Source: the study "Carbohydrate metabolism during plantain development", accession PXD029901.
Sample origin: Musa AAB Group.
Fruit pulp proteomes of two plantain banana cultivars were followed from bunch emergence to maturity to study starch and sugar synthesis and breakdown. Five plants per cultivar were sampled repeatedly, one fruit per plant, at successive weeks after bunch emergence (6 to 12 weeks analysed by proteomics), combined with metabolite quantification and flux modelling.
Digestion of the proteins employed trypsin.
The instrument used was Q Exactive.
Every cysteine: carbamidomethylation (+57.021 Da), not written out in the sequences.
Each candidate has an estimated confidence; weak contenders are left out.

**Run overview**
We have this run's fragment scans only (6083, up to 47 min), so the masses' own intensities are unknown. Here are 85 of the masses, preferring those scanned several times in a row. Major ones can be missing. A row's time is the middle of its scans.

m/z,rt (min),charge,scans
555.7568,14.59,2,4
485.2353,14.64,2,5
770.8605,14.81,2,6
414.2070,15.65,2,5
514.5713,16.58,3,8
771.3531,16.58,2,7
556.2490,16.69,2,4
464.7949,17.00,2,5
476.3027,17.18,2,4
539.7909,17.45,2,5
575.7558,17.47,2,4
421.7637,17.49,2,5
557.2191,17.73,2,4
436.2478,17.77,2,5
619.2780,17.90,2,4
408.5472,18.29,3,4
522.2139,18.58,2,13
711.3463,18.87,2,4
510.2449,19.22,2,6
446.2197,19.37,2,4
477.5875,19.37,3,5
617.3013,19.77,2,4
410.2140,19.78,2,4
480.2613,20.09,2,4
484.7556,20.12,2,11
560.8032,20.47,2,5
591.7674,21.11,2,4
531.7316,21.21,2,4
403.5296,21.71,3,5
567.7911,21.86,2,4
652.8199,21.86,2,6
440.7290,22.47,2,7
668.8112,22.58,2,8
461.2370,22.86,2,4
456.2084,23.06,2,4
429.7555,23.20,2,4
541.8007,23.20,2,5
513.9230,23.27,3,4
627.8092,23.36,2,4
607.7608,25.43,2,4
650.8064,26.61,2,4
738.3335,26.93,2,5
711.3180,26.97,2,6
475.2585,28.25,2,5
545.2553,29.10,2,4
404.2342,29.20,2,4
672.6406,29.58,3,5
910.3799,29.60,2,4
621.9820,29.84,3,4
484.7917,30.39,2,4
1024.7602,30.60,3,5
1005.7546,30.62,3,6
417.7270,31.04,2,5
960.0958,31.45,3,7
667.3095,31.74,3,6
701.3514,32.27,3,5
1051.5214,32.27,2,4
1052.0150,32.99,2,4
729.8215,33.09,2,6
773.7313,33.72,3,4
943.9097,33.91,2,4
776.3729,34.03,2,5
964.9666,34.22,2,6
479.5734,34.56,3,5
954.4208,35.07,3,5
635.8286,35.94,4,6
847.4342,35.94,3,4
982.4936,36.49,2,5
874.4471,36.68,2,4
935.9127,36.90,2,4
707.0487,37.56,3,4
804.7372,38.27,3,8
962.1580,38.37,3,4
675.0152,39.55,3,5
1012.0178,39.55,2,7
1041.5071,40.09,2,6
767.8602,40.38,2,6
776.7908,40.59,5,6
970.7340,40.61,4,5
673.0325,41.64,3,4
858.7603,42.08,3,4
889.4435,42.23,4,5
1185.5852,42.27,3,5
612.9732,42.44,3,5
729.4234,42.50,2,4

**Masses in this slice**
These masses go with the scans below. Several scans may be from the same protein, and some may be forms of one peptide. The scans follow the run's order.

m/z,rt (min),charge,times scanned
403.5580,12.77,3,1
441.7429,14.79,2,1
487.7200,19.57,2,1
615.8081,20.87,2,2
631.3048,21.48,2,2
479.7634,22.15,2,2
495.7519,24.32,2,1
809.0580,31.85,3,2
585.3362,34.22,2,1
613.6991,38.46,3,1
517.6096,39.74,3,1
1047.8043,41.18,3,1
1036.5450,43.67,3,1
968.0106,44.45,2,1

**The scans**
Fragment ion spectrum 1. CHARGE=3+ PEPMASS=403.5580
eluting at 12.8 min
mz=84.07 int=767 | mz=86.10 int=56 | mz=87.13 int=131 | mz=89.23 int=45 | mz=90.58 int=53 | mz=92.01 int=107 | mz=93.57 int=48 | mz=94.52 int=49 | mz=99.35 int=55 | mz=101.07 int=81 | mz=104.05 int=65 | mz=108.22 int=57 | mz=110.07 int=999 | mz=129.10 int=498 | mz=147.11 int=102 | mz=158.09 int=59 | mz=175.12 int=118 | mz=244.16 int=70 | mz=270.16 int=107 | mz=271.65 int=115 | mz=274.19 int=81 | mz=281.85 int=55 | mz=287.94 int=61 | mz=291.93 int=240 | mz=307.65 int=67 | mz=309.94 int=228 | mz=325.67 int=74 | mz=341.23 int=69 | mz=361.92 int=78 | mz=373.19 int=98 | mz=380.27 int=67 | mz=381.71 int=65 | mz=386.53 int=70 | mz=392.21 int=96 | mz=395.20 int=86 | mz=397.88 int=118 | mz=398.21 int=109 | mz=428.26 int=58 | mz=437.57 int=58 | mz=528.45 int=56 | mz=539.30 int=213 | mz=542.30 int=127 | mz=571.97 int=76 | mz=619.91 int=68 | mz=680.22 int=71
Peak assignments: 175.12 y1 +R, 274.19 y2 +V, 539.30 y4 +HQ, 270.16 y4(2+), 341.23 b3 +RAL, 428.26 b4 +S, 542.30 b5 +N, 271.65 b5(2+), 158.09 y1-NH3, 325.67 y5-NH3(2+), 395.20 b7-H2O(2+), 397.88 precursor-NH3(3+), 86.10 immonium L/I, 101.07 immonium Q, 110.07 immonium H
Suggested sequence: RALSNQHQVR
Estimated probability: 0.99
Protein: (wild Malaysian banana) hypothetical protein (GSMUA_117190.1, A0A8D7A2E5, Musa acuminata)

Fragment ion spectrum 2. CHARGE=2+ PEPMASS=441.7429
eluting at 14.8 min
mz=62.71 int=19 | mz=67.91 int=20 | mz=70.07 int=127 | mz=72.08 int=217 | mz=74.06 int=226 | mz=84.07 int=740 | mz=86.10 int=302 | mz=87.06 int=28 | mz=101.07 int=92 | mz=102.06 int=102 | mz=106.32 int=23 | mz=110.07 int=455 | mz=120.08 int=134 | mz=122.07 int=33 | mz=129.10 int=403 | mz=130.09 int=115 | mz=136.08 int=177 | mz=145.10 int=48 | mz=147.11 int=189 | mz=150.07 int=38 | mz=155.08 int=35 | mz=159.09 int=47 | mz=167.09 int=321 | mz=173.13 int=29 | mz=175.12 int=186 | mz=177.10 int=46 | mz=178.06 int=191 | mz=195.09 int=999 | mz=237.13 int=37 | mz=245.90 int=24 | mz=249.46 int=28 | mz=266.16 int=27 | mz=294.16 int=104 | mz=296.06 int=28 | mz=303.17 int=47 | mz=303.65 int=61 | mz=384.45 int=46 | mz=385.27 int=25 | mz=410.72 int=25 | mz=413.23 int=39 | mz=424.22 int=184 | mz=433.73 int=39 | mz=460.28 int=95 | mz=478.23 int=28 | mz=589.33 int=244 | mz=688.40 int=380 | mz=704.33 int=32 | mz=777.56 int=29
Peak assignments: 175.12 y1 +R, 460.28 y4 +SVV, 589.33 y5 +E, 688.40 y6 +V, 413.23 y7(2+) +H, 195.09 b2 +GH, 294.16 b3 +V, 167.09 a2, 266.16 a3, 237.13 internal HV, 72.08 immonium V, 102.06 immonium E, 110.07 immonium H
Suggested sequence: GHVESVVR
Estimated probability: 0.85
Runners-up: other, probability 0.15
Protein: Plasma membrane ATPase (GSMUA_134880.1, A0A8D7A6B3, Musa acuminata)

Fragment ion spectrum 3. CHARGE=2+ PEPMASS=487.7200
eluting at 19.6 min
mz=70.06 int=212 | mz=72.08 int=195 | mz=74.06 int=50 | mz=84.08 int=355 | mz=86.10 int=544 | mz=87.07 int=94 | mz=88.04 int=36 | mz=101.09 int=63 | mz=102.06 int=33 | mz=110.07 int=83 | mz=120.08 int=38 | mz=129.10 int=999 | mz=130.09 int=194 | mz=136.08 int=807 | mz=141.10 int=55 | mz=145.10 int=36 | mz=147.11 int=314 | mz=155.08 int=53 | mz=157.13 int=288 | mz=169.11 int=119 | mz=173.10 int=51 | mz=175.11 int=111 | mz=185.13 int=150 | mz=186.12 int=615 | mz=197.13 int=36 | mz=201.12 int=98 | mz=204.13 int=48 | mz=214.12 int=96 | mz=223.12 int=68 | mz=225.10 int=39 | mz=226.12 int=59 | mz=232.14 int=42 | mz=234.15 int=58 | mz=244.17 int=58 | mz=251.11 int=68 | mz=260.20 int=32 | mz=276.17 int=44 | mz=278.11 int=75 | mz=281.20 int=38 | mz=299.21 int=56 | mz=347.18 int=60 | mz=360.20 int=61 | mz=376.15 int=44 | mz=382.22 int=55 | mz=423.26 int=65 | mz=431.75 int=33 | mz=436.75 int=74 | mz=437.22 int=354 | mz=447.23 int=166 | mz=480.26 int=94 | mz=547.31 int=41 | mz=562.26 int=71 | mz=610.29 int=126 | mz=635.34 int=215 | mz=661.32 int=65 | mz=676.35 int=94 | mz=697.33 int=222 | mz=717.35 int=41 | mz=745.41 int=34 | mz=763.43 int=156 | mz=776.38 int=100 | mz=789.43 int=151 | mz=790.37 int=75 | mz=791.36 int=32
Peak assignments: 360.20 y3 +GQR, 447.23 y4 +S, 610.29 y5 +Y, 697.33 y6 +S, 278.11 b3 +GGY, 136.08 immonium Y
Suggested sequence: GGYSYSGQR
Estimated probability: 0.99
Protein: NADP-dependent glyceraldehyde-3-phosphate dehydrogenase (GSMUA_149880.1, A0A8D7A917, Musa acuminata)

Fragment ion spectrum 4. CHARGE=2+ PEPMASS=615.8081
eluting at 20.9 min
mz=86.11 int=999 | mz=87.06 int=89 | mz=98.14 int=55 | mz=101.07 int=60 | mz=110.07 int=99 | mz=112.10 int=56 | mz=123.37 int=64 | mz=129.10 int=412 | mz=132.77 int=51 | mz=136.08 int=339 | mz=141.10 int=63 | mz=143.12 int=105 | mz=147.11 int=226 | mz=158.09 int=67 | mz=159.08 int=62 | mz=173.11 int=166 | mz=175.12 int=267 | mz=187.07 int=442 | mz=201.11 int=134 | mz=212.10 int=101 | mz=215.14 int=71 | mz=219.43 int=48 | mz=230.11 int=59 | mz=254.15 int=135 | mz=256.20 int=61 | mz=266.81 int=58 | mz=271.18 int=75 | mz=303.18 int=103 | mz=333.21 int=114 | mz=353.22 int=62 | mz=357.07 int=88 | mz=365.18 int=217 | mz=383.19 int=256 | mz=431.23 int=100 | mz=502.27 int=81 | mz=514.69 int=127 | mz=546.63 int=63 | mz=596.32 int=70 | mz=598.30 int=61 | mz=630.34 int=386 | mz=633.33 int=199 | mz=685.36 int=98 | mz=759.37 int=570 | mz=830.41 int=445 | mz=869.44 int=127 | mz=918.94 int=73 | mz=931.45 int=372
Peak assignments: 175.12 y1 +R, 303.18 y2 +Q, 431.23 y3 +Q, 502.27 y4 +A, 630.34 y5 +Q, 759.37 y6 +E, 830.41 y7 +A, 931.45 y8 +T, 187.07 b2 +EG, 158.09 y1-NH3, 383.19 b4-H2O, 159.08 a2, 101.07 immonium Q
Suggested sequence: EGLTAEQAQQR
Estimated probability: 0.99
Protein: a variant or close relative of Plasma membrane ATPase (GSMUA_134880.1, A0A8D7A6B3, Musa acuminata)

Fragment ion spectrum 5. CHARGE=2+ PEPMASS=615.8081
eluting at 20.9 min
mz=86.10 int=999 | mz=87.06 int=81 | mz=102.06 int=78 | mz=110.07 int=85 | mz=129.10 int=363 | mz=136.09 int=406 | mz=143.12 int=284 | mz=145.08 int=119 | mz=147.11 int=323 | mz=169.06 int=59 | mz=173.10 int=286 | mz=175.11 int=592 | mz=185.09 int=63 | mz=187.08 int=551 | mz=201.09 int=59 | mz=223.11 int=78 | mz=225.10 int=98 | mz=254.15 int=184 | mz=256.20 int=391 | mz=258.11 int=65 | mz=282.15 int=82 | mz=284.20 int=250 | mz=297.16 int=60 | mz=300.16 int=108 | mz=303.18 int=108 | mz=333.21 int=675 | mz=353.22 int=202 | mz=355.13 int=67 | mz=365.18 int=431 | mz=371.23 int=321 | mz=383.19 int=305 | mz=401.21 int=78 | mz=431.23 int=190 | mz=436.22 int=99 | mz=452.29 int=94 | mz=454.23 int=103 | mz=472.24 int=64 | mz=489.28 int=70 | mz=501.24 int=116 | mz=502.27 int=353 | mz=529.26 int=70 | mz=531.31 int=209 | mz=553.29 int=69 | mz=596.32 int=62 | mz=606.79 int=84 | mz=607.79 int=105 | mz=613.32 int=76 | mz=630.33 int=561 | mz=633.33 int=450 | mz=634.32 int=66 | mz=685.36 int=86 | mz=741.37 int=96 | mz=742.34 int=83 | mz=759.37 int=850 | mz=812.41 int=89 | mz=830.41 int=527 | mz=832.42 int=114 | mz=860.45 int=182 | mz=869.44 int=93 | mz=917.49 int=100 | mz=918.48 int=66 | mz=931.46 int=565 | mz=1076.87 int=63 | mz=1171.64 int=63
Same precursor as scan 4 and at about the same time. Recurring here: scan 4's y2, y3, y4, y5, y6, y7 and y8.
Peak assignments: 303.18 y2 +QR, 431.23 y3 +Q, 502.27 y4 +A, 630.33 y5 +Q, 759.37 y6 +E, 830.41 y7 +A, 931.46 y8 +T, 300.16 b3 +EGL, 401.21 b4 +T, 472.24 b5 +A, 613.32 y5-NH3, 741.37 y6-H2O, 742.34 y6-NH3, 812.41 y7-H2O, 169.06 b2-H2O, 282.15 b3-H2O, 383.19 b4-H2O, 454.23 b5-H2O, 102.06 a1, 606.79 precursor-H2O(2+), 86.10 immonium L/I
Suggested sequence: EGLTAEQAQQR
Estimated probability: 0.99
Protein: a variant or close relative of Plasma membrane ATPase (GSMUA_134880.1, A0A8D7A6B3, Musa acuminata)

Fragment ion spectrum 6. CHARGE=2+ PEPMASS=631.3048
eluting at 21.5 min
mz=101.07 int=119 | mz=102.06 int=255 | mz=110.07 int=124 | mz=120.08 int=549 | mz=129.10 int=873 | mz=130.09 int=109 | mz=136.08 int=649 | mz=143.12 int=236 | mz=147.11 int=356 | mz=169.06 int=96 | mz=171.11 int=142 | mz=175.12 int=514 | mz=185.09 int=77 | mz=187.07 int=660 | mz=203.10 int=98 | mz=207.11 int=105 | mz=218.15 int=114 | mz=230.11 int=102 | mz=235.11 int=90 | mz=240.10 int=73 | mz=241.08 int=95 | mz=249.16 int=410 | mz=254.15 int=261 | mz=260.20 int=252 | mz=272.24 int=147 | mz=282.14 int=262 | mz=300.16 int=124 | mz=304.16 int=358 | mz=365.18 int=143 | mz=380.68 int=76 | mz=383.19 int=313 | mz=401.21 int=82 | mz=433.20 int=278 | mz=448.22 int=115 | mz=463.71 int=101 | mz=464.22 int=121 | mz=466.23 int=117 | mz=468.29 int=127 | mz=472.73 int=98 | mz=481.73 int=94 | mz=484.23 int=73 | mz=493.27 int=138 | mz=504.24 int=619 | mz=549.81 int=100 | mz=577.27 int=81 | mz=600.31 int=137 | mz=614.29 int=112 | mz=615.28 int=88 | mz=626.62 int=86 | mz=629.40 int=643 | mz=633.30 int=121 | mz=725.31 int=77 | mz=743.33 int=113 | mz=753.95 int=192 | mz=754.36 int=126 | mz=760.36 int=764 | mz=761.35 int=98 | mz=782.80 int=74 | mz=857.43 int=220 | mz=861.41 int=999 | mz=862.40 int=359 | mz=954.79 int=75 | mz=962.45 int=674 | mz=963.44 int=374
Peak assignments: 175.12 y1 +R, 304.16 y2 +E, 433.20 y3 +E, 504.24 y4 +A, 760.36 y6 +QQ, 380.68 y6(2+), 861.41 y7 +T, 962.45 y8 +T, 481.73 y8(2+), 187.07 b2 +EG, 300.16 b3 +L, 401.21 b4 +T, 614.29 y5-H2O, 615.28 y5-NH3, 743.33 y6-NH3, 472.73 y8-H2O(2+), 169.06 b2-H2O, 282.14 b3-H2O, 383.19 b4-H2O, 484.23 b5-H2O, 102.06 a1, 143.12 internal GL-CO, 171.11 internal GL, 185.09 internal TT-H2O, 203.10 internal TT, 230.11 internal TQ, 101.07 immonium Q
Suggested sequence: EGLTTQQAEER
Estimated probability: 0.99
Protein: Plasma membrane ATPase (GSMUA_134880.1, A0A8D7A6B3, Musa acuminata)

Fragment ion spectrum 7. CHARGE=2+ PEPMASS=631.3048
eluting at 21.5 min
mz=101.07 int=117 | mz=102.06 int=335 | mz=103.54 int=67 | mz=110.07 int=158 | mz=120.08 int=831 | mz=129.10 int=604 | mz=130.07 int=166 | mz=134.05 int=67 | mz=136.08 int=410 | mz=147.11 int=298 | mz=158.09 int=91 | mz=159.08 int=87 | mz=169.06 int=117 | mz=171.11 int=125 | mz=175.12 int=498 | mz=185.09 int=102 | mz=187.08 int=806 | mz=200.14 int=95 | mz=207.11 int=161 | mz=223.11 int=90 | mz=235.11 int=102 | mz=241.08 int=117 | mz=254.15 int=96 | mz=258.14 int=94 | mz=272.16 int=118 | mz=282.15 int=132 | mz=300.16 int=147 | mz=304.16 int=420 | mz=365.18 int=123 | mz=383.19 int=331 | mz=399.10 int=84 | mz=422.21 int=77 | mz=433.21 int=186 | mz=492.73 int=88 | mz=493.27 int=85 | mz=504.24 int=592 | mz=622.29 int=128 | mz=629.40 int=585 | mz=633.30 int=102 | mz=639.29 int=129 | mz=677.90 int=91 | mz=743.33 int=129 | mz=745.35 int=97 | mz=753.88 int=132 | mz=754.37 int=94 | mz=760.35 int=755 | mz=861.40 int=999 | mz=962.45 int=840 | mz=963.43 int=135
Same precursor as scan 6 and at about the same time. Recurring here: that scan's b3, y1, y2, y3, y4, y6, y7 and y8.
Peak assignments: 175.12 y1 +R, 304.16 y2 +E, 433.21 y3 +E, 504.24 y4 +A, 760.35 y6 +QQ, 861.40 y7 +T, 962.45 y8 +T, 300.16 b3 +EGL, 158.09 y1-NH3, 743.33 y6-NH3, 422.21 y7-H2O(2+), 169.06 b2-H2O, 282.15 b3-H2O, 383.19 b4-H2O, 102.06 a1, 159.08 a2, 272.16 a3, 622.29 precursor-H2O(2+), 171.11 internal GL, 101.07 immonium Q
Suggested sequence: EGLTTQQAEER
Estimated probability: 0.99
Protein: Plasma membrane ATPase (GSMUA_134880.1, A0A8D7A6B3, Musa acuminata)

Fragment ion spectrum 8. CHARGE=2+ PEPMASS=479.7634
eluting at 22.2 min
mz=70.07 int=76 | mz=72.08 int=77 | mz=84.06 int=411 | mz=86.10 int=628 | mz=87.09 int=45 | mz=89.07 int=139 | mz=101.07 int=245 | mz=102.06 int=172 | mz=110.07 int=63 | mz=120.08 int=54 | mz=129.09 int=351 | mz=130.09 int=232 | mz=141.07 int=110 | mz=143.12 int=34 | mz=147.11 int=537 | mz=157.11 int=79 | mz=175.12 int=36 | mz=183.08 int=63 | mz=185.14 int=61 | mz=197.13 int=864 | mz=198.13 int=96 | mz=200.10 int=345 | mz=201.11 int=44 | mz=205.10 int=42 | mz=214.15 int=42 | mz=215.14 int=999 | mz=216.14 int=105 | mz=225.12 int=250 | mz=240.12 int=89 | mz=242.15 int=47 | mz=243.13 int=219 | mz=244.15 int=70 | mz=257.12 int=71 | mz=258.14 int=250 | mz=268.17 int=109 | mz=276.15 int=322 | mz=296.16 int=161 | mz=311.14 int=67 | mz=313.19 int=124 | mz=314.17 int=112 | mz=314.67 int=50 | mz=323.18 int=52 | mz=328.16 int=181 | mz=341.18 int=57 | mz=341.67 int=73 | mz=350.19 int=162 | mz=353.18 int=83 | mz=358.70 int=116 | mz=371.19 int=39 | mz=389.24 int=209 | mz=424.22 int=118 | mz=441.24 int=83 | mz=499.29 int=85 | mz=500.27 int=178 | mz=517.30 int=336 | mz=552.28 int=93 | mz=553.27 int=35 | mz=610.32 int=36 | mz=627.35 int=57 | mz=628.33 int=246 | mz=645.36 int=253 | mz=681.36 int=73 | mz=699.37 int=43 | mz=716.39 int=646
Peak assignments: 147.11 y1 +K, 276.15 y2 +E, 389.24 y3 +I, 517.30 y4 +Q, 645.36 y5 +Q, 323.18 y5(2+), 716.39 y6 +A, 358.70 y6(2+), 243.13 b2 +EL, 130.09 y1-NH3, 258.14 y2-H2O, 499.29 y4-H2O, 500.27 y4-NH3, 627.35 y5-H2O, 628.33 y5-NH3, 314.67 y5-NH3(2+), 699.37 y6-NH3, 350.19 y6-NH3(2+), 225.12 b2-H2O, 296.16 b3-H2O, 424.22 b4-H2O, 552.28 b5-H2O, 102.06 a1, 215.14 a2, 200.10 internal AQ, 214.15 internal QI-CO, 242.15 internal QI, 257.12 internal QQ, 313.19 internal LAQ, 328.16 internal AQQ, 353.18 internal QIE-H2O, 371.19 internal QIE, 441.24 internal LAQQ, 86.10 immonium L/I
Suggested sequence: ELAQQIEK
Estimated probability: 0.99
Protein: RNA helicase (GSMUA_76080.1, A0A804I588, Musa acuminata)

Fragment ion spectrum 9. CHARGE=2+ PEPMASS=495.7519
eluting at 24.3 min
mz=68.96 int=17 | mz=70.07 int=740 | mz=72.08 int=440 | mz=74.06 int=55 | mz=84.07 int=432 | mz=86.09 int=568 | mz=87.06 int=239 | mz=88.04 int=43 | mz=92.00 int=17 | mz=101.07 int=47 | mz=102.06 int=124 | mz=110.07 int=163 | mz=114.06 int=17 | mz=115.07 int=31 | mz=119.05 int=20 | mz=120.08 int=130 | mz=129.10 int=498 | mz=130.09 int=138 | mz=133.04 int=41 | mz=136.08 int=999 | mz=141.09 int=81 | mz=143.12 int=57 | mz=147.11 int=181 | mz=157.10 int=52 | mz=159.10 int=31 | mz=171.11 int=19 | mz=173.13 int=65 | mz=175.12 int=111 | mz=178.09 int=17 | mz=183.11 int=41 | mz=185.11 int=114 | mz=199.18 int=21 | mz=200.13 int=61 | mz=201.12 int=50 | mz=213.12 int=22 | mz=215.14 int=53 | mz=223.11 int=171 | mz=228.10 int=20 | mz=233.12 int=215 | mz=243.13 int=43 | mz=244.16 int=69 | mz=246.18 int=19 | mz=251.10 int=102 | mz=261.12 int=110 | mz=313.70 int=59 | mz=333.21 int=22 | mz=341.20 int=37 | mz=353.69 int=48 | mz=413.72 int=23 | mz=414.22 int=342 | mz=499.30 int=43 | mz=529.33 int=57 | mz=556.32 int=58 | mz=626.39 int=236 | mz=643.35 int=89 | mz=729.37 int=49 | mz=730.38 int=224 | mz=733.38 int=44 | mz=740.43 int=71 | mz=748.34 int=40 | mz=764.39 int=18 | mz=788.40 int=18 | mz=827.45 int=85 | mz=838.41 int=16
Peak assignments: 175.12 y1 +R, 499.30 y4 +PNL, 556.32 y5 +G, 643.35 y6 +S, 730.38 y7 +S, 414.22 y8(2+) +P, 261.12 b2 +YP, 70.07 immonium P, 86.09 immonium L/I, 136.08 immonium Y
Suggested sequence: YPSSGPNLR
Estimated probability: 0.99
Protein: (wild Malaysian banana) hypothetical protein (GSMUA_84520.1, A0A8D6ZNN9, Musa acuminata)

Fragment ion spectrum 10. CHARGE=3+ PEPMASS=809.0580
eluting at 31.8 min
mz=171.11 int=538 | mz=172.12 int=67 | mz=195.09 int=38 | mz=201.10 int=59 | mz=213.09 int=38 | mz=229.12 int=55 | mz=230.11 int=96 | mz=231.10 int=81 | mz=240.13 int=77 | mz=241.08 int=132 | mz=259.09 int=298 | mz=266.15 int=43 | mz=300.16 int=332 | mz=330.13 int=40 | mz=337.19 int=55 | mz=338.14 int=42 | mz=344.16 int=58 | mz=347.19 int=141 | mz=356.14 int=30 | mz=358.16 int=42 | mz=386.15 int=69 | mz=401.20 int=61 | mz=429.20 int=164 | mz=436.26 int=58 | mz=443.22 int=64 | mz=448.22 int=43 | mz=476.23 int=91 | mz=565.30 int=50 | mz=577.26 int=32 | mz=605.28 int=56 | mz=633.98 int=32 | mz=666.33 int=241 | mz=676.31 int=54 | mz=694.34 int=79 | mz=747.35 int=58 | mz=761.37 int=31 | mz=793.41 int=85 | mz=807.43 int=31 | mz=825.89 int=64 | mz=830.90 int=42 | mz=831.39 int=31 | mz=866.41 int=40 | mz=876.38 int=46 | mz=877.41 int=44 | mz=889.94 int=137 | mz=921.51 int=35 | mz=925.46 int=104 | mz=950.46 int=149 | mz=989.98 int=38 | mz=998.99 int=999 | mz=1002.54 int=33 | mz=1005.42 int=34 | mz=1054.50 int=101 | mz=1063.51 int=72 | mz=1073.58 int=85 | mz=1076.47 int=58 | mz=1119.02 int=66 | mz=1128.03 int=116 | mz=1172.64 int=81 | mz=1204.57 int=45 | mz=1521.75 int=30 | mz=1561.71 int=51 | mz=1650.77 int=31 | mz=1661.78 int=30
Peak assignments: 347.19 y3 +KAE, 476.23 y4 +E, 605.28 y5 +E, 676.31 y6 +A, 747.35 y7 +A, 1076.47 y10 +AEE, 1204.57 y11 +K, 1561.71 y14 +EEV, 830.90 y15(2+) +V, 866.41 y16(2+) +A, 950.46 y18(2+) +PA, 998.99 y19(2+) +P, 1063.51 y20(2+) +E, 1128.03 y21(2+) +E, 171.11 b2 +AV, 300.16 b3 +E, 429.20 b4 +E, 694.34 b7 +PPA, 989.98 y19-H2O(2+), 1054.50 y20-H2O(2+), 1119.02 y21-H2O(2+), 1661.78 b16-NH3, 831.39 b16-NH3(2+), 401.20 a4, 229.12 internal VE, 231.10 internal EE-CO, 240.13 internal PAA, 241.08 internal EE-H2O, 259.09 internal EE, 266.15 internal PPA, 337.19 internal PPAA, 356.14 internal EEP, 358.16 internal VEE, 436.26 internal PPAAV, 565.30 internal PPAAVE, 172.12 b2 iso1
Suggested sequence: AVEEPPAAVEEVKAEEAAEEKAE
Estimated probability: 0.99
Protein: (wild Malaysian banana) hypothetical protein (GSMUA_320040.1, A0A804KX66, Musa acuminata)

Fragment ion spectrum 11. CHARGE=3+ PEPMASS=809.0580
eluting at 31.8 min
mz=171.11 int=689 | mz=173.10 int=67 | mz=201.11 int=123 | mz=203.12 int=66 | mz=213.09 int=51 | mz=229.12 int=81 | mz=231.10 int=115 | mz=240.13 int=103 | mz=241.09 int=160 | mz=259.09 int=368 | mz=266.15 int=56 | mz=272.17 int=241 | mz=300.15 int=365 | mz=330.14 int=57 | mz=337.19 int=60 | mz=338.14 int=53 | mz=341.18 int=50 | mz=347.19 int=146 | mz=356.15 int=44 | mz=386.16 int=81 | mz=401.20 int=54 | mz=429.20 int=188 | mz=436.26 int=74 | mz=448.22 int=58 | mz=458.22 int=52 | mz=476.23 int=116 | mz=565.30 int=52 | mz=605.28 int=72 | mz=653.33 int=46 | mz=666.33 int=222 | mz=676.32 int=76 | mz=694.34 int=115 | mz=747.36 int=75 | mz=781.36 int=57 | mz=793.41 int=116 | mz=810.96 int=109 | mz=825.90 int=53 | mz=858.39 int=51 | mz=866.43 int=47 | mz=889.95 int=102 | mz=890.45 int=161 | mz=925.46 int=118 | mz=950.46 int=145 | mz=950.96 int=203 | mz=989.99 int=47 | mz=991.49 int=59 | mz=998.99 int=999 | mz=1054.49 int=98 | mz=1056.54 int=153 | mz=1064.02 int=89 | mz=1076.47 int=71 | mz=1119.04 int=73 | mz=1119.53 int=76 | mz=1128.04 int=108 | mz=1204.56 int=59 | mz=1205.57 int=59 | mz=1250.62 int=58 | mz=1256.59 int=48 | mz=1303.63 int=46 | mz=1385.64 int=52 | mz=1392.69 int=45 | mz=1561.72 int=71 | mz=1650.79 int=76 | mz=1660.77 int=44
Same precursor as scan 10 and at about the same time. The peaks in common include that scan's y7, y10, y11, y14, y16(2+), y18(2+), y19(2+) and y21(2+).
Peak assignments: 347.19 y3 +KAE, 476.23 y4 +E, 605.28 y5 +E, 676.32 y6 +A, 747.36 y7 +A, 1076.47 y10 +AEE, 1204.56 y11 +K, 1303.63 y12 +V, 1561.72 y14 +EE, 781.36 y14(2+), 1660.77 y15 +V, 866.43 y16(2+) +A, 950.46 y18(2+) +PA, 998.99 y19(2+) +P, 1128.04 y21(2+) +EE, 171.11 b2 +AV, 300.15 b3 +E, 429.20 b4 +E, 694.34 b7 +PPA, 458.22 y4-H2O, 858.39 y8-H2O, 989.99 y19-H2O(2+), 1054.49 y20-H2O(2+), 1119.53 y21-NH3(2+), 401.20 a4, 229.12 internal VE, 240.13 internal PAA, 259.09 internal EE, 266.15 internal PPA, 337.19 internal PPAA, 338.14 internal EEP-H2O, 356.15 internal EEP, 436.26 internal PPAAV, 565.30 internal PPAAVE, 950.96 y18(2+) iso1, 1205.57 y11 iso1
Suggested sequence: AVEEPPAAVEEVKAEEAAEEKAE
Estimated probability: 0.99
Protein: (wild Malaysian banana) hypothetical protein (GSMUA_320040.1, A0A804KX66, Musa acuminata)

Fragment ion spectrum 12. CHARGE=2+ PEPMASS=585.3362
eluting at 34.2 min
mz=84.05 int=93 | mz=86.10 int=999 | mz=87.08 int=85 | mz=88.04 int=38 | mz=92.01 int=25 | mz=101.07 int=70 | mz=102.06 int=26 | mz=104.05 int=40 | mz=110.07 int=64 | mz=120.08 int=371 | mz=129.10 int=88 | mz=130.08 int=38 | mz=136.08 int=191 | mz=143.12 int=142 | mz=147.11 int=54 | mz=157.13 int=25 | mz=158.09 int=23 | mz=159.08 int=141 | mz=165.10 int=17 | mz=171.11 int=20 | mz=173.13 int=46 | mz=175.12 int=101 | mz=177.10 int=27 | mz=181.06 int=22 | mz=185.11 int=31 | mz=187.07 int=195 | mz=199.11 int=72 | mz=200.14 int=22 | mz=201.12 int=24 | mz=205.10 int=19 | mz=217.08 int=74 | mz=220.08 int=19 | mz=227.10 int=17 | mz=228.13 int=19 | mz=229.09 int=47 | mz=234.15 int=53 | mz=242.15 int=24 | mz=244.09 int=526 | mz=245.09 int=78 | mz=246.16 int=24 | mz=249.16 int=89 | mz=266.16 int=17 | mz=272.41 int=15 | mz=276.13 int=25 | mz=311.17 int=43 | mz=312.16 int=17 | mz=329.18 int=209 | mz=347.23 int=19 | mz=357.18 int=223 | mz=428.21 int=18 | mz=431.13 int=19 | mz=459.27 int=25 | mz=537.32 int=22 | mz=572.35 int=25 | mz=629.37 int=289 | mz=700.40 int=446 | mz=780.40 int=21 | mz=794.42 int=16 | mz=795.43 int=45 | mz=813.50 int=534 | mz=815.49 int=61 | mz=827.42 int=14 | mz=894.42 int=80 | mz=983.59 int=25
Peak assignments: 175.12 y1 +R, 246.16 y2 +A, 459.27 y4 +NV, 572.35 y5 +L, 629.37 y6 +G, 700.40 y7 +A, 813.50 y8 +I, 983.59 y10 +GI, 187.07 b2 +DA, 244.09 b3 +G, 357.18 b4 +I, 158.09 y1-NH3, 88.04 a1, 329.18 a4, 143.12 internal GI-CO, 171.11 internal GI, 200.14 internal LN-CO, 228.13 internal LN, 242.15 internal AGI, 86.10 immonium L/I
Suggested sequence: DAGIIAGLNVAR
Estimated probability: 0.99
Protein: (wild Malaysian banana) hypothetical protein (GSMUA_117190.1, A0A8D7A2E5, Musa acuminata)

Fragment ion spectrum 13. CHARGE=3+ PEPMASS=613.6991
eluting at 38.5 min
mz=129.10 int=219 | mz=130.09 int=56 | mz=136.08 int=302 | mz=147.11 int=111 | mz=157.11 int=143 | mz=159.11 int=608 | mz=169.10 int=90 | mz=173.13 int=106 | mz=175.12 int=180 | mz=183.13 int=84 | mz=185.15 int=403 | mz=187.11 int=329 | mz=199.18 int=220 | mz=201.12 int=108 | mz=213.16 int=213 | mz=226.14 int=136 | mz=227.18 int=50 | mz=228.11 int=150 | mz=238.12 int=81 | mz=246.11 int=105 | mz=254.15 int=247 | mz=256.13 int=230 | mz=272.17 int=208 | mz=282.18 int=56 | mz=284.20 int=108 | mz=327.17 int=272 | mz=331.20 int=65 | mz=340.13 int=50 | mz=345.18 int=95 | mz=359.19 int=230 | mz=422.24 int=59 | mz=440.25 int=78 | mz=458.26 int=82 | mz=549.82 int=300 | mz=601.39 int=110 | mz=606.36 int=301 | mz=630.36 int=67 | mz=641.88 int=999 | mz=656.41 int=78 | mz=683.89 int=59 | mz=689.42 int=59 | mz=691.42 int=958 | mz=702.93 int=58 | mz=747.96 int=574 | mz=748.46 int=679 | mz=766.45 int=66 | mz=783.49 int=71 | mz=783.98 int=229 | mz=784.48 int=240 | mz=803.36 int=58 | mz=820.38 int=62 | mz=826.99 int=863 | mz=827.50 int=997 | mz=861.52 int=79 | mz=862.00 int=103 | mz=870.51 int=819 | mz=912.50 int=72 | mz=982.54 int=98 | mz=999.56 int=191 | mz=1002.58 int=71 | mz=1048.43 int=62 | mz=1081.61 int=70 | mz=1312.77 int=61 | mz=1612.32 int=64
Peak assignments: 175.12 y1 +R, 272.17 y2 +P, 630.36 y5 +TTR, 999.56 y8 +QQI, 549.82 y9(2+) +V, 606.36 y10(2+) +I, 641.88 y11(2+) +A, 691.42 y12(2+) +V, 747.96 y13(2+) +L, 783.49 y14(2+) +A, 826.99 y15(2+) +S, 870.51 y16(2+) +S, 187.11 b2 +VS, 345.18 b4 +SA, 458.26 b5 +L, 157.11 y1-H2O, 982.54 y8-NH3, 1081.61 y9-NH3, 861.52 y16-H2O(2+), 862.00 y16-NH3(2+), 169.10 b2-H2O, 256.13 b3-H2O, 327.17 b4-H2O, 440.25 b5-H2O, 213.16 internal LV, 246.11 internal SSA, 284.20 internal ALV, 359.19 internal SSAL, 748.46 y13(2+) iso1, 827.50 y15(2+) iso1
Suggested sequence: VSSALVAIVQQITTRPR
Estimated probability: 0.99
Protein: (wild Malaysian banana) hypothetical protein (GSMUA_84520.1, A0A8D6ZNN9, Musa acuminata)

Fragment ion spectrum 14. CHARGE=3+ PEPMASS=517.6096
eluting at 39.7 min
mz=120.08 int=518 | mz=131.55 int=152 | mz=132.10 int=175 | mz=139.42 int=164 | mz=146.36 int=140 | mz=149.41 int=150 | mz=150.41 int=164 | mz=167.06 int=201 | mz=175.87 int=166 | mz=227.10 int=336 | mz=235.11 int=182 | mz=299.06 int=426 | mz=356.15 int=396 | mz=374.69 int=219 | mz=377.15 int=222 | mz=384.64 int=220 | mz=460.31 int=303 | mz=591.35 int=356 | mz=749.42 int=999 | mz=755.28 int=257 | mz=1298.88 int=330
Peak assignments: 460.31 y4, 591.35 y5 +M, 749.42 y7 +SA, 356.15 internal PEE, 120.08 immonium F
Suggested sequence: VFSPEEISAMVLTK
Estimated probability: 0.60
Runners-up: other, probability 0.40
Protein: (wild Malaysian banana) hypothetical protein (GSMUA_117190.1, A0A8D7A2E5, Musa acuminata), if the peptide is right

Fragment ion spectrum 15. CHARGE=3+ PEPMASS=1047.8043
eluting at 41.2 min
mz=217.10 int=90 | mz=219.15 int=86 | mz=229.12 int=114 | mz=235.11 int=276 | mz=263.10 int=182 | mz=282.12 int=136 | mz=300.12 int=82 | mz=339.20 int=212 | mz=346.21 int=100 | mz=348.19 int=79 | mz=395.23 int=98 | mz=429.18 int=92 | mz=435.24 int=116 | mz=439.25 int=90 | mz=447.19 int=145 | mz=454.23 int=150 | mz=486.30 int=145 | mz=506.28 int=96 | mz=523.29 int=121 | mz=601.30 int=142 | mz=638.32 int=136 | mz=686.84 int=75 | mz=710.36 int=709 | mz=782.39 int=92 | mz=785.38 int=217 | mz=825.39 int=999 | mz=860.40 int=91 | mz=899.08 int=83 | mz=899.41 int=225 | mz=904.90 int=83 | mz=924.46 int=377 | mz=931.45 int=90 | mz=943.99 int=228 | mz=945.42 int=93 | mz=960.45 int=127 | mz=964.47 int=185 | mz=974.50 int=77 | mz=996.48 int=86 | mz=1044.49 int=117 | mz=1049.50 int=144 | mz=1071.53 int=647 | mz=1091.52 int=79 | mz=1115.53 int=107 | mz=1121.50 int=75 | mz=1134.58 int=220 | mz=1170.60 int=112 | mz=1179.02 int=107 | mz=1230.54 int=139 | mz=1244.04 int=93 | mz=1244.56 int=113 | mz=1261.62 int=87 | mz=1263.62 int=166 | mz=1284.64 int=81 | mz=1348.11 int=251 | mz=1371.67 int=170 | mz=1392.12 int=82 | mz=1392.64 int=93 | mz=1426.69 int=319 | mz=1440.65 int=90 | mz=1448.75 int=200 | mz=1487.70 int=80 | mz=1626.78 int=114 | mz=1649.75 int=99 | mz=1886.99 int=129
Peak assignments: no assignments
Suggested sequence: unknown

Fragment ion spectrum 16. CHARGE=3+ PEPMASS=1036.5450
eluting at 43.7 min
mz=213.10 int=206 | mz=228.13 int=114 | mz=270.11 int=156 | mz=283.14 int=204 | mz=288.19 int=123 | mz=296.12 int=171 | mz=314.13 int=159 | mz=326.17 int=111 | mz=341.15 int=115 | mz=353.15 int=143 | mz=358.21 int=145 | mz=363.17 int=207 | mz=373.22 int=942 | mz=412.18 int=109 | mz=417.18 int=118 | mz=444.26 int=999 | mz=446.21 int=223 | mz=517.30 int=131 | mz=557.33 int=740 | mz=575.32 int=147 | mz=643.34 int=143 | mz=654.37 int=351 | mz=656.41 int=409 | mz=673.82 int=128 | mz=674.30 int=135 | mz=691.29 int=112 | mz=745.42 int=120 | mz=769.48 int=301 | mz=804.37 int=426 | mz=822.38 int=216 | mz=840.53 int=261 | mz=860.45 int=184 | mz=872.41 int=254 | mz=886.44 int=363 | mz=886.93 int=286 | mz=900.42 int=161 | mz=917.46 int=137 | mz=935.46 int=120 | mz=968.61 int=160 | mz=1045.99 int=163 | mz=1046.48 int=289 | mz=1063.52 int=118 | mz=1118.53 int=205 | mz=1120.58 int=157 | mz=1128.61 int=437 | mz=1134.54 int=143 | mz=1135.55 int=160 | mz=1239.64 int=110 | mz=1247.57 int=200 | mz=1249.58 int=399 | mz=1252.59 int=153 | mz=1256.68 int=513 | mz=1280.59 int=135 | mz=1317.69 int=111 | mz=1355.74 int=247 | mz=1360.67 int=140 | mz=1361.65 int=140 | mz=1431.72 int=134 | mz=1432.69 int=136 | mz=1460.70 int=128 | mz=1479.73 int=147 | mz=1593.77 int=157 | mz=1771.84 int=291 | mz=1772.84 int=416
Peak assignments: 373.22 y3 +PTR, 444.26 y4 +A, 557.33 y5 +L, 656.41 y6 +V, 769.48 y7 +L, 840.53 y8 +A, 968.61 y9 +Q, 1128.61 y10 +C, 1256.68 y11 +Q, 1355.74 y12 +V, 822.38 b8, 935.46 b9 +L, 1063.52 b10 +Q, 1239.64 y11-NH3, 691.29 b7-H2O, 804.37 b8-H2O, 917.46 b9-H2O, 1046.48 b10-NH3, 228.13 internal VQ
Suggested sequence: TATFCAGILQQLDYGLVQCQALVLAPTR
Estimated probability: 0.90
Protein: RNA helicase (GSMUA_76080.1, A0A804I588, Musa acuminata)

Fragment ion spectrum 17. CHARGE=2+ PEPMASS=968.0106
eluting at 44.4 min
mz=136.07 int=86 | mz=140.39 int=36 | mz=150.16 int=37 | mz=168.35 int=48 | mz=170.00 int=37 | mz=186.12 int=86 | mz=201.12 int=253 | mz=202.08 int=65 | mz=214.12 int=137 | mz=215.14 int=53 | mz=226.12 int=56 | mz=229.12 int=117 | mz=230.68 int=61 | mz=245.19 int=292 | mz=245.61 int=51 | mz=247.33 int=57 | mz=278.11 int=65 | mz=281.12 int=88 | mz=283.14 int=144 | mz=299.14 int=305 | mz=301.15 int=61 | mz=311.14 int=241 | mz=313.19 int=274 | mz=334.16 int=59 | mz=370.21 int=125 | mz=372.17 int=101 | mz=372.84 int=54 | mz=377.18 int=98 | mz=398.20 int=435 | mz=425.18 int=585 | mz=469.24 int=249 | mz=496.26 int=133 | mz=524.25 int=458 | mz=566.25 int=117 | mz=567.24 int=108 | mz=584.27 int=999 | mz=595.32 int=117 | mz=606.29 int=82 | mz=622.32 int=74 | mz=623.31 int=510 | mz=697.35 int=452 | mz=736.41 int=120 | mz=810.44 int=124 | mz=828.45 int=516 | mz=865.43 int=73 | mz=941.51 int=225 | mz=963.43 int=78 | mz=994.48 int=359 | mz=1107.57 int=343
Peak assignments: 245.19 y2 +LI, 828.45 y8, 311.14 b2 +FY, 425.18 b3 +N, 524.25 b4 +V, 623.31 b5 +V, 736.41 b6 +I, 865.43 b7 +E, 994.48 b8 +E, 1107.57 b9 +L, 810.44 y8-H2O, 606.29 b5-NH3, 283.14 a2, 496.26 a4, 595.32 a5, 186.12 internal NV-CO, 201.12 internal DL-CO, 202.08 internal SN, 214.12 internal NV, 229.12 internal DL, 278.11 internal YN, 281.12 internal PSN-H2O, 299.14 internal PSN, 313.19 internal NVV, 372.17 internal IEE, 377.18 internal YNV, 398.20 internal PSNV, 469.24 internal PSNVA, 584.27 internal PSNVAD, 136.07 immonium Y
Suggested sequence: FYNVVIEELPSNVADLI
Estimated probability: 0.99
Protein: RNA helicase (GSMUA_76080.1, A0A804I588, Musa acuminata)

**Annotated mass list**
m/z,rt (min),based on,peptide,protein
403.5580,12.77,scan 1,RALSNQHQVR,(wild Malaysian banana) hypothetical protein (A0A8D7A2E5)
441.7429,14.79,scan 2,GHVESVVR,Plasma membrane ATPase (A0A8D7A6B3)
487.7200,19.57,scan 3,GGYSYSGQR,NADP-dependent glyceraldehyde-3-phosphate dehydrogenase (A0A8D7A917)
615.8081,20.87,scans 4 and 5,EGLTAEQAQQR,a variant or close relative of Plasma membrane ATPase (A0A8D7A6B3)
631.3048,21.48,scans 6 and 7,EGLTTQQAEER,Plasma membrane ATPase (A0A8D7A6B3)
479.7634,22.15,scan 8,ELAQQIEK,RNA helicase (A0A804I588)
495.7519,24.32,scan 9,YPSSGPNLR,(wild Malaysian banana) hypothetical protein (A0A8D6ZNN9)
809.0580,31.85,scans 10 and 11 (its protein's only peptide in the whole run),AVEEPPAAVEEVKAEEAAEEKAE,(wild Malaysian banana) hypothetical protein (A0A804KX66) (rests on one peptide)
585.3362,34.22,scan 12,DAGIIAGLNVAR,(wild Malaysian banana) hypothetical protein (A0A8D7A2E5)
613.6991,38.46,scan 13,VSSALVAIVQQITTRPR,(wild Malaysian banana) hypothetical protein (A0A8D6ZNN9)
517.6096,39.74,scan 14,VFSPEEISAMVLTK (uncertain),"(wild Malaysian banana) hypothetical protein (A0A8D7A2E5), if the peptide is right"
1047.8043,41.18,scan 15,unassigned,-
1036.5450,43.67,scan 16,TATFCAGILQQLDYGLVQCQALVLAPTR,RNA helicase (A0A804I588)
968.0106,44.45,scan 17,FYNVVIEELPSNVADLI,RNA helicase (A0A804I588)

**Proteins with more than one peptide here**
- Scans 1 and 12: 2 peptides of (wild Malaysian banana) hypothetical protein (GSMUA_117190.1, A0A8D7A2E5, Musa acuminata). These scans cover residues 216-227 and 327-336 of its 671 residues. Scan 14 may belong here too.
- Scans 2, 4, 5, 6 and 7: 3 peptides of Plasma membrane ATPase (GSMUA_134880.1, A0A8D7A6B3, Musa acuminata) or of its close relatives.
- Scans 8, 16 and 17: 3 peptides of RNA helicase (GSMUA_76080.1, A0A804I588, Musa acuminata). These scans cover residues 91-126 and 397-413 of its 413 residues.
- Scans 9 and 13: 2 peptides of (wild Malaysian banana) hypothetical protein (GSMUA_84520.1, A0A8D6ZNN9, Musa acuminata). These scans cover residues 1009-1025 and 1278-1286 of its 1382 residues.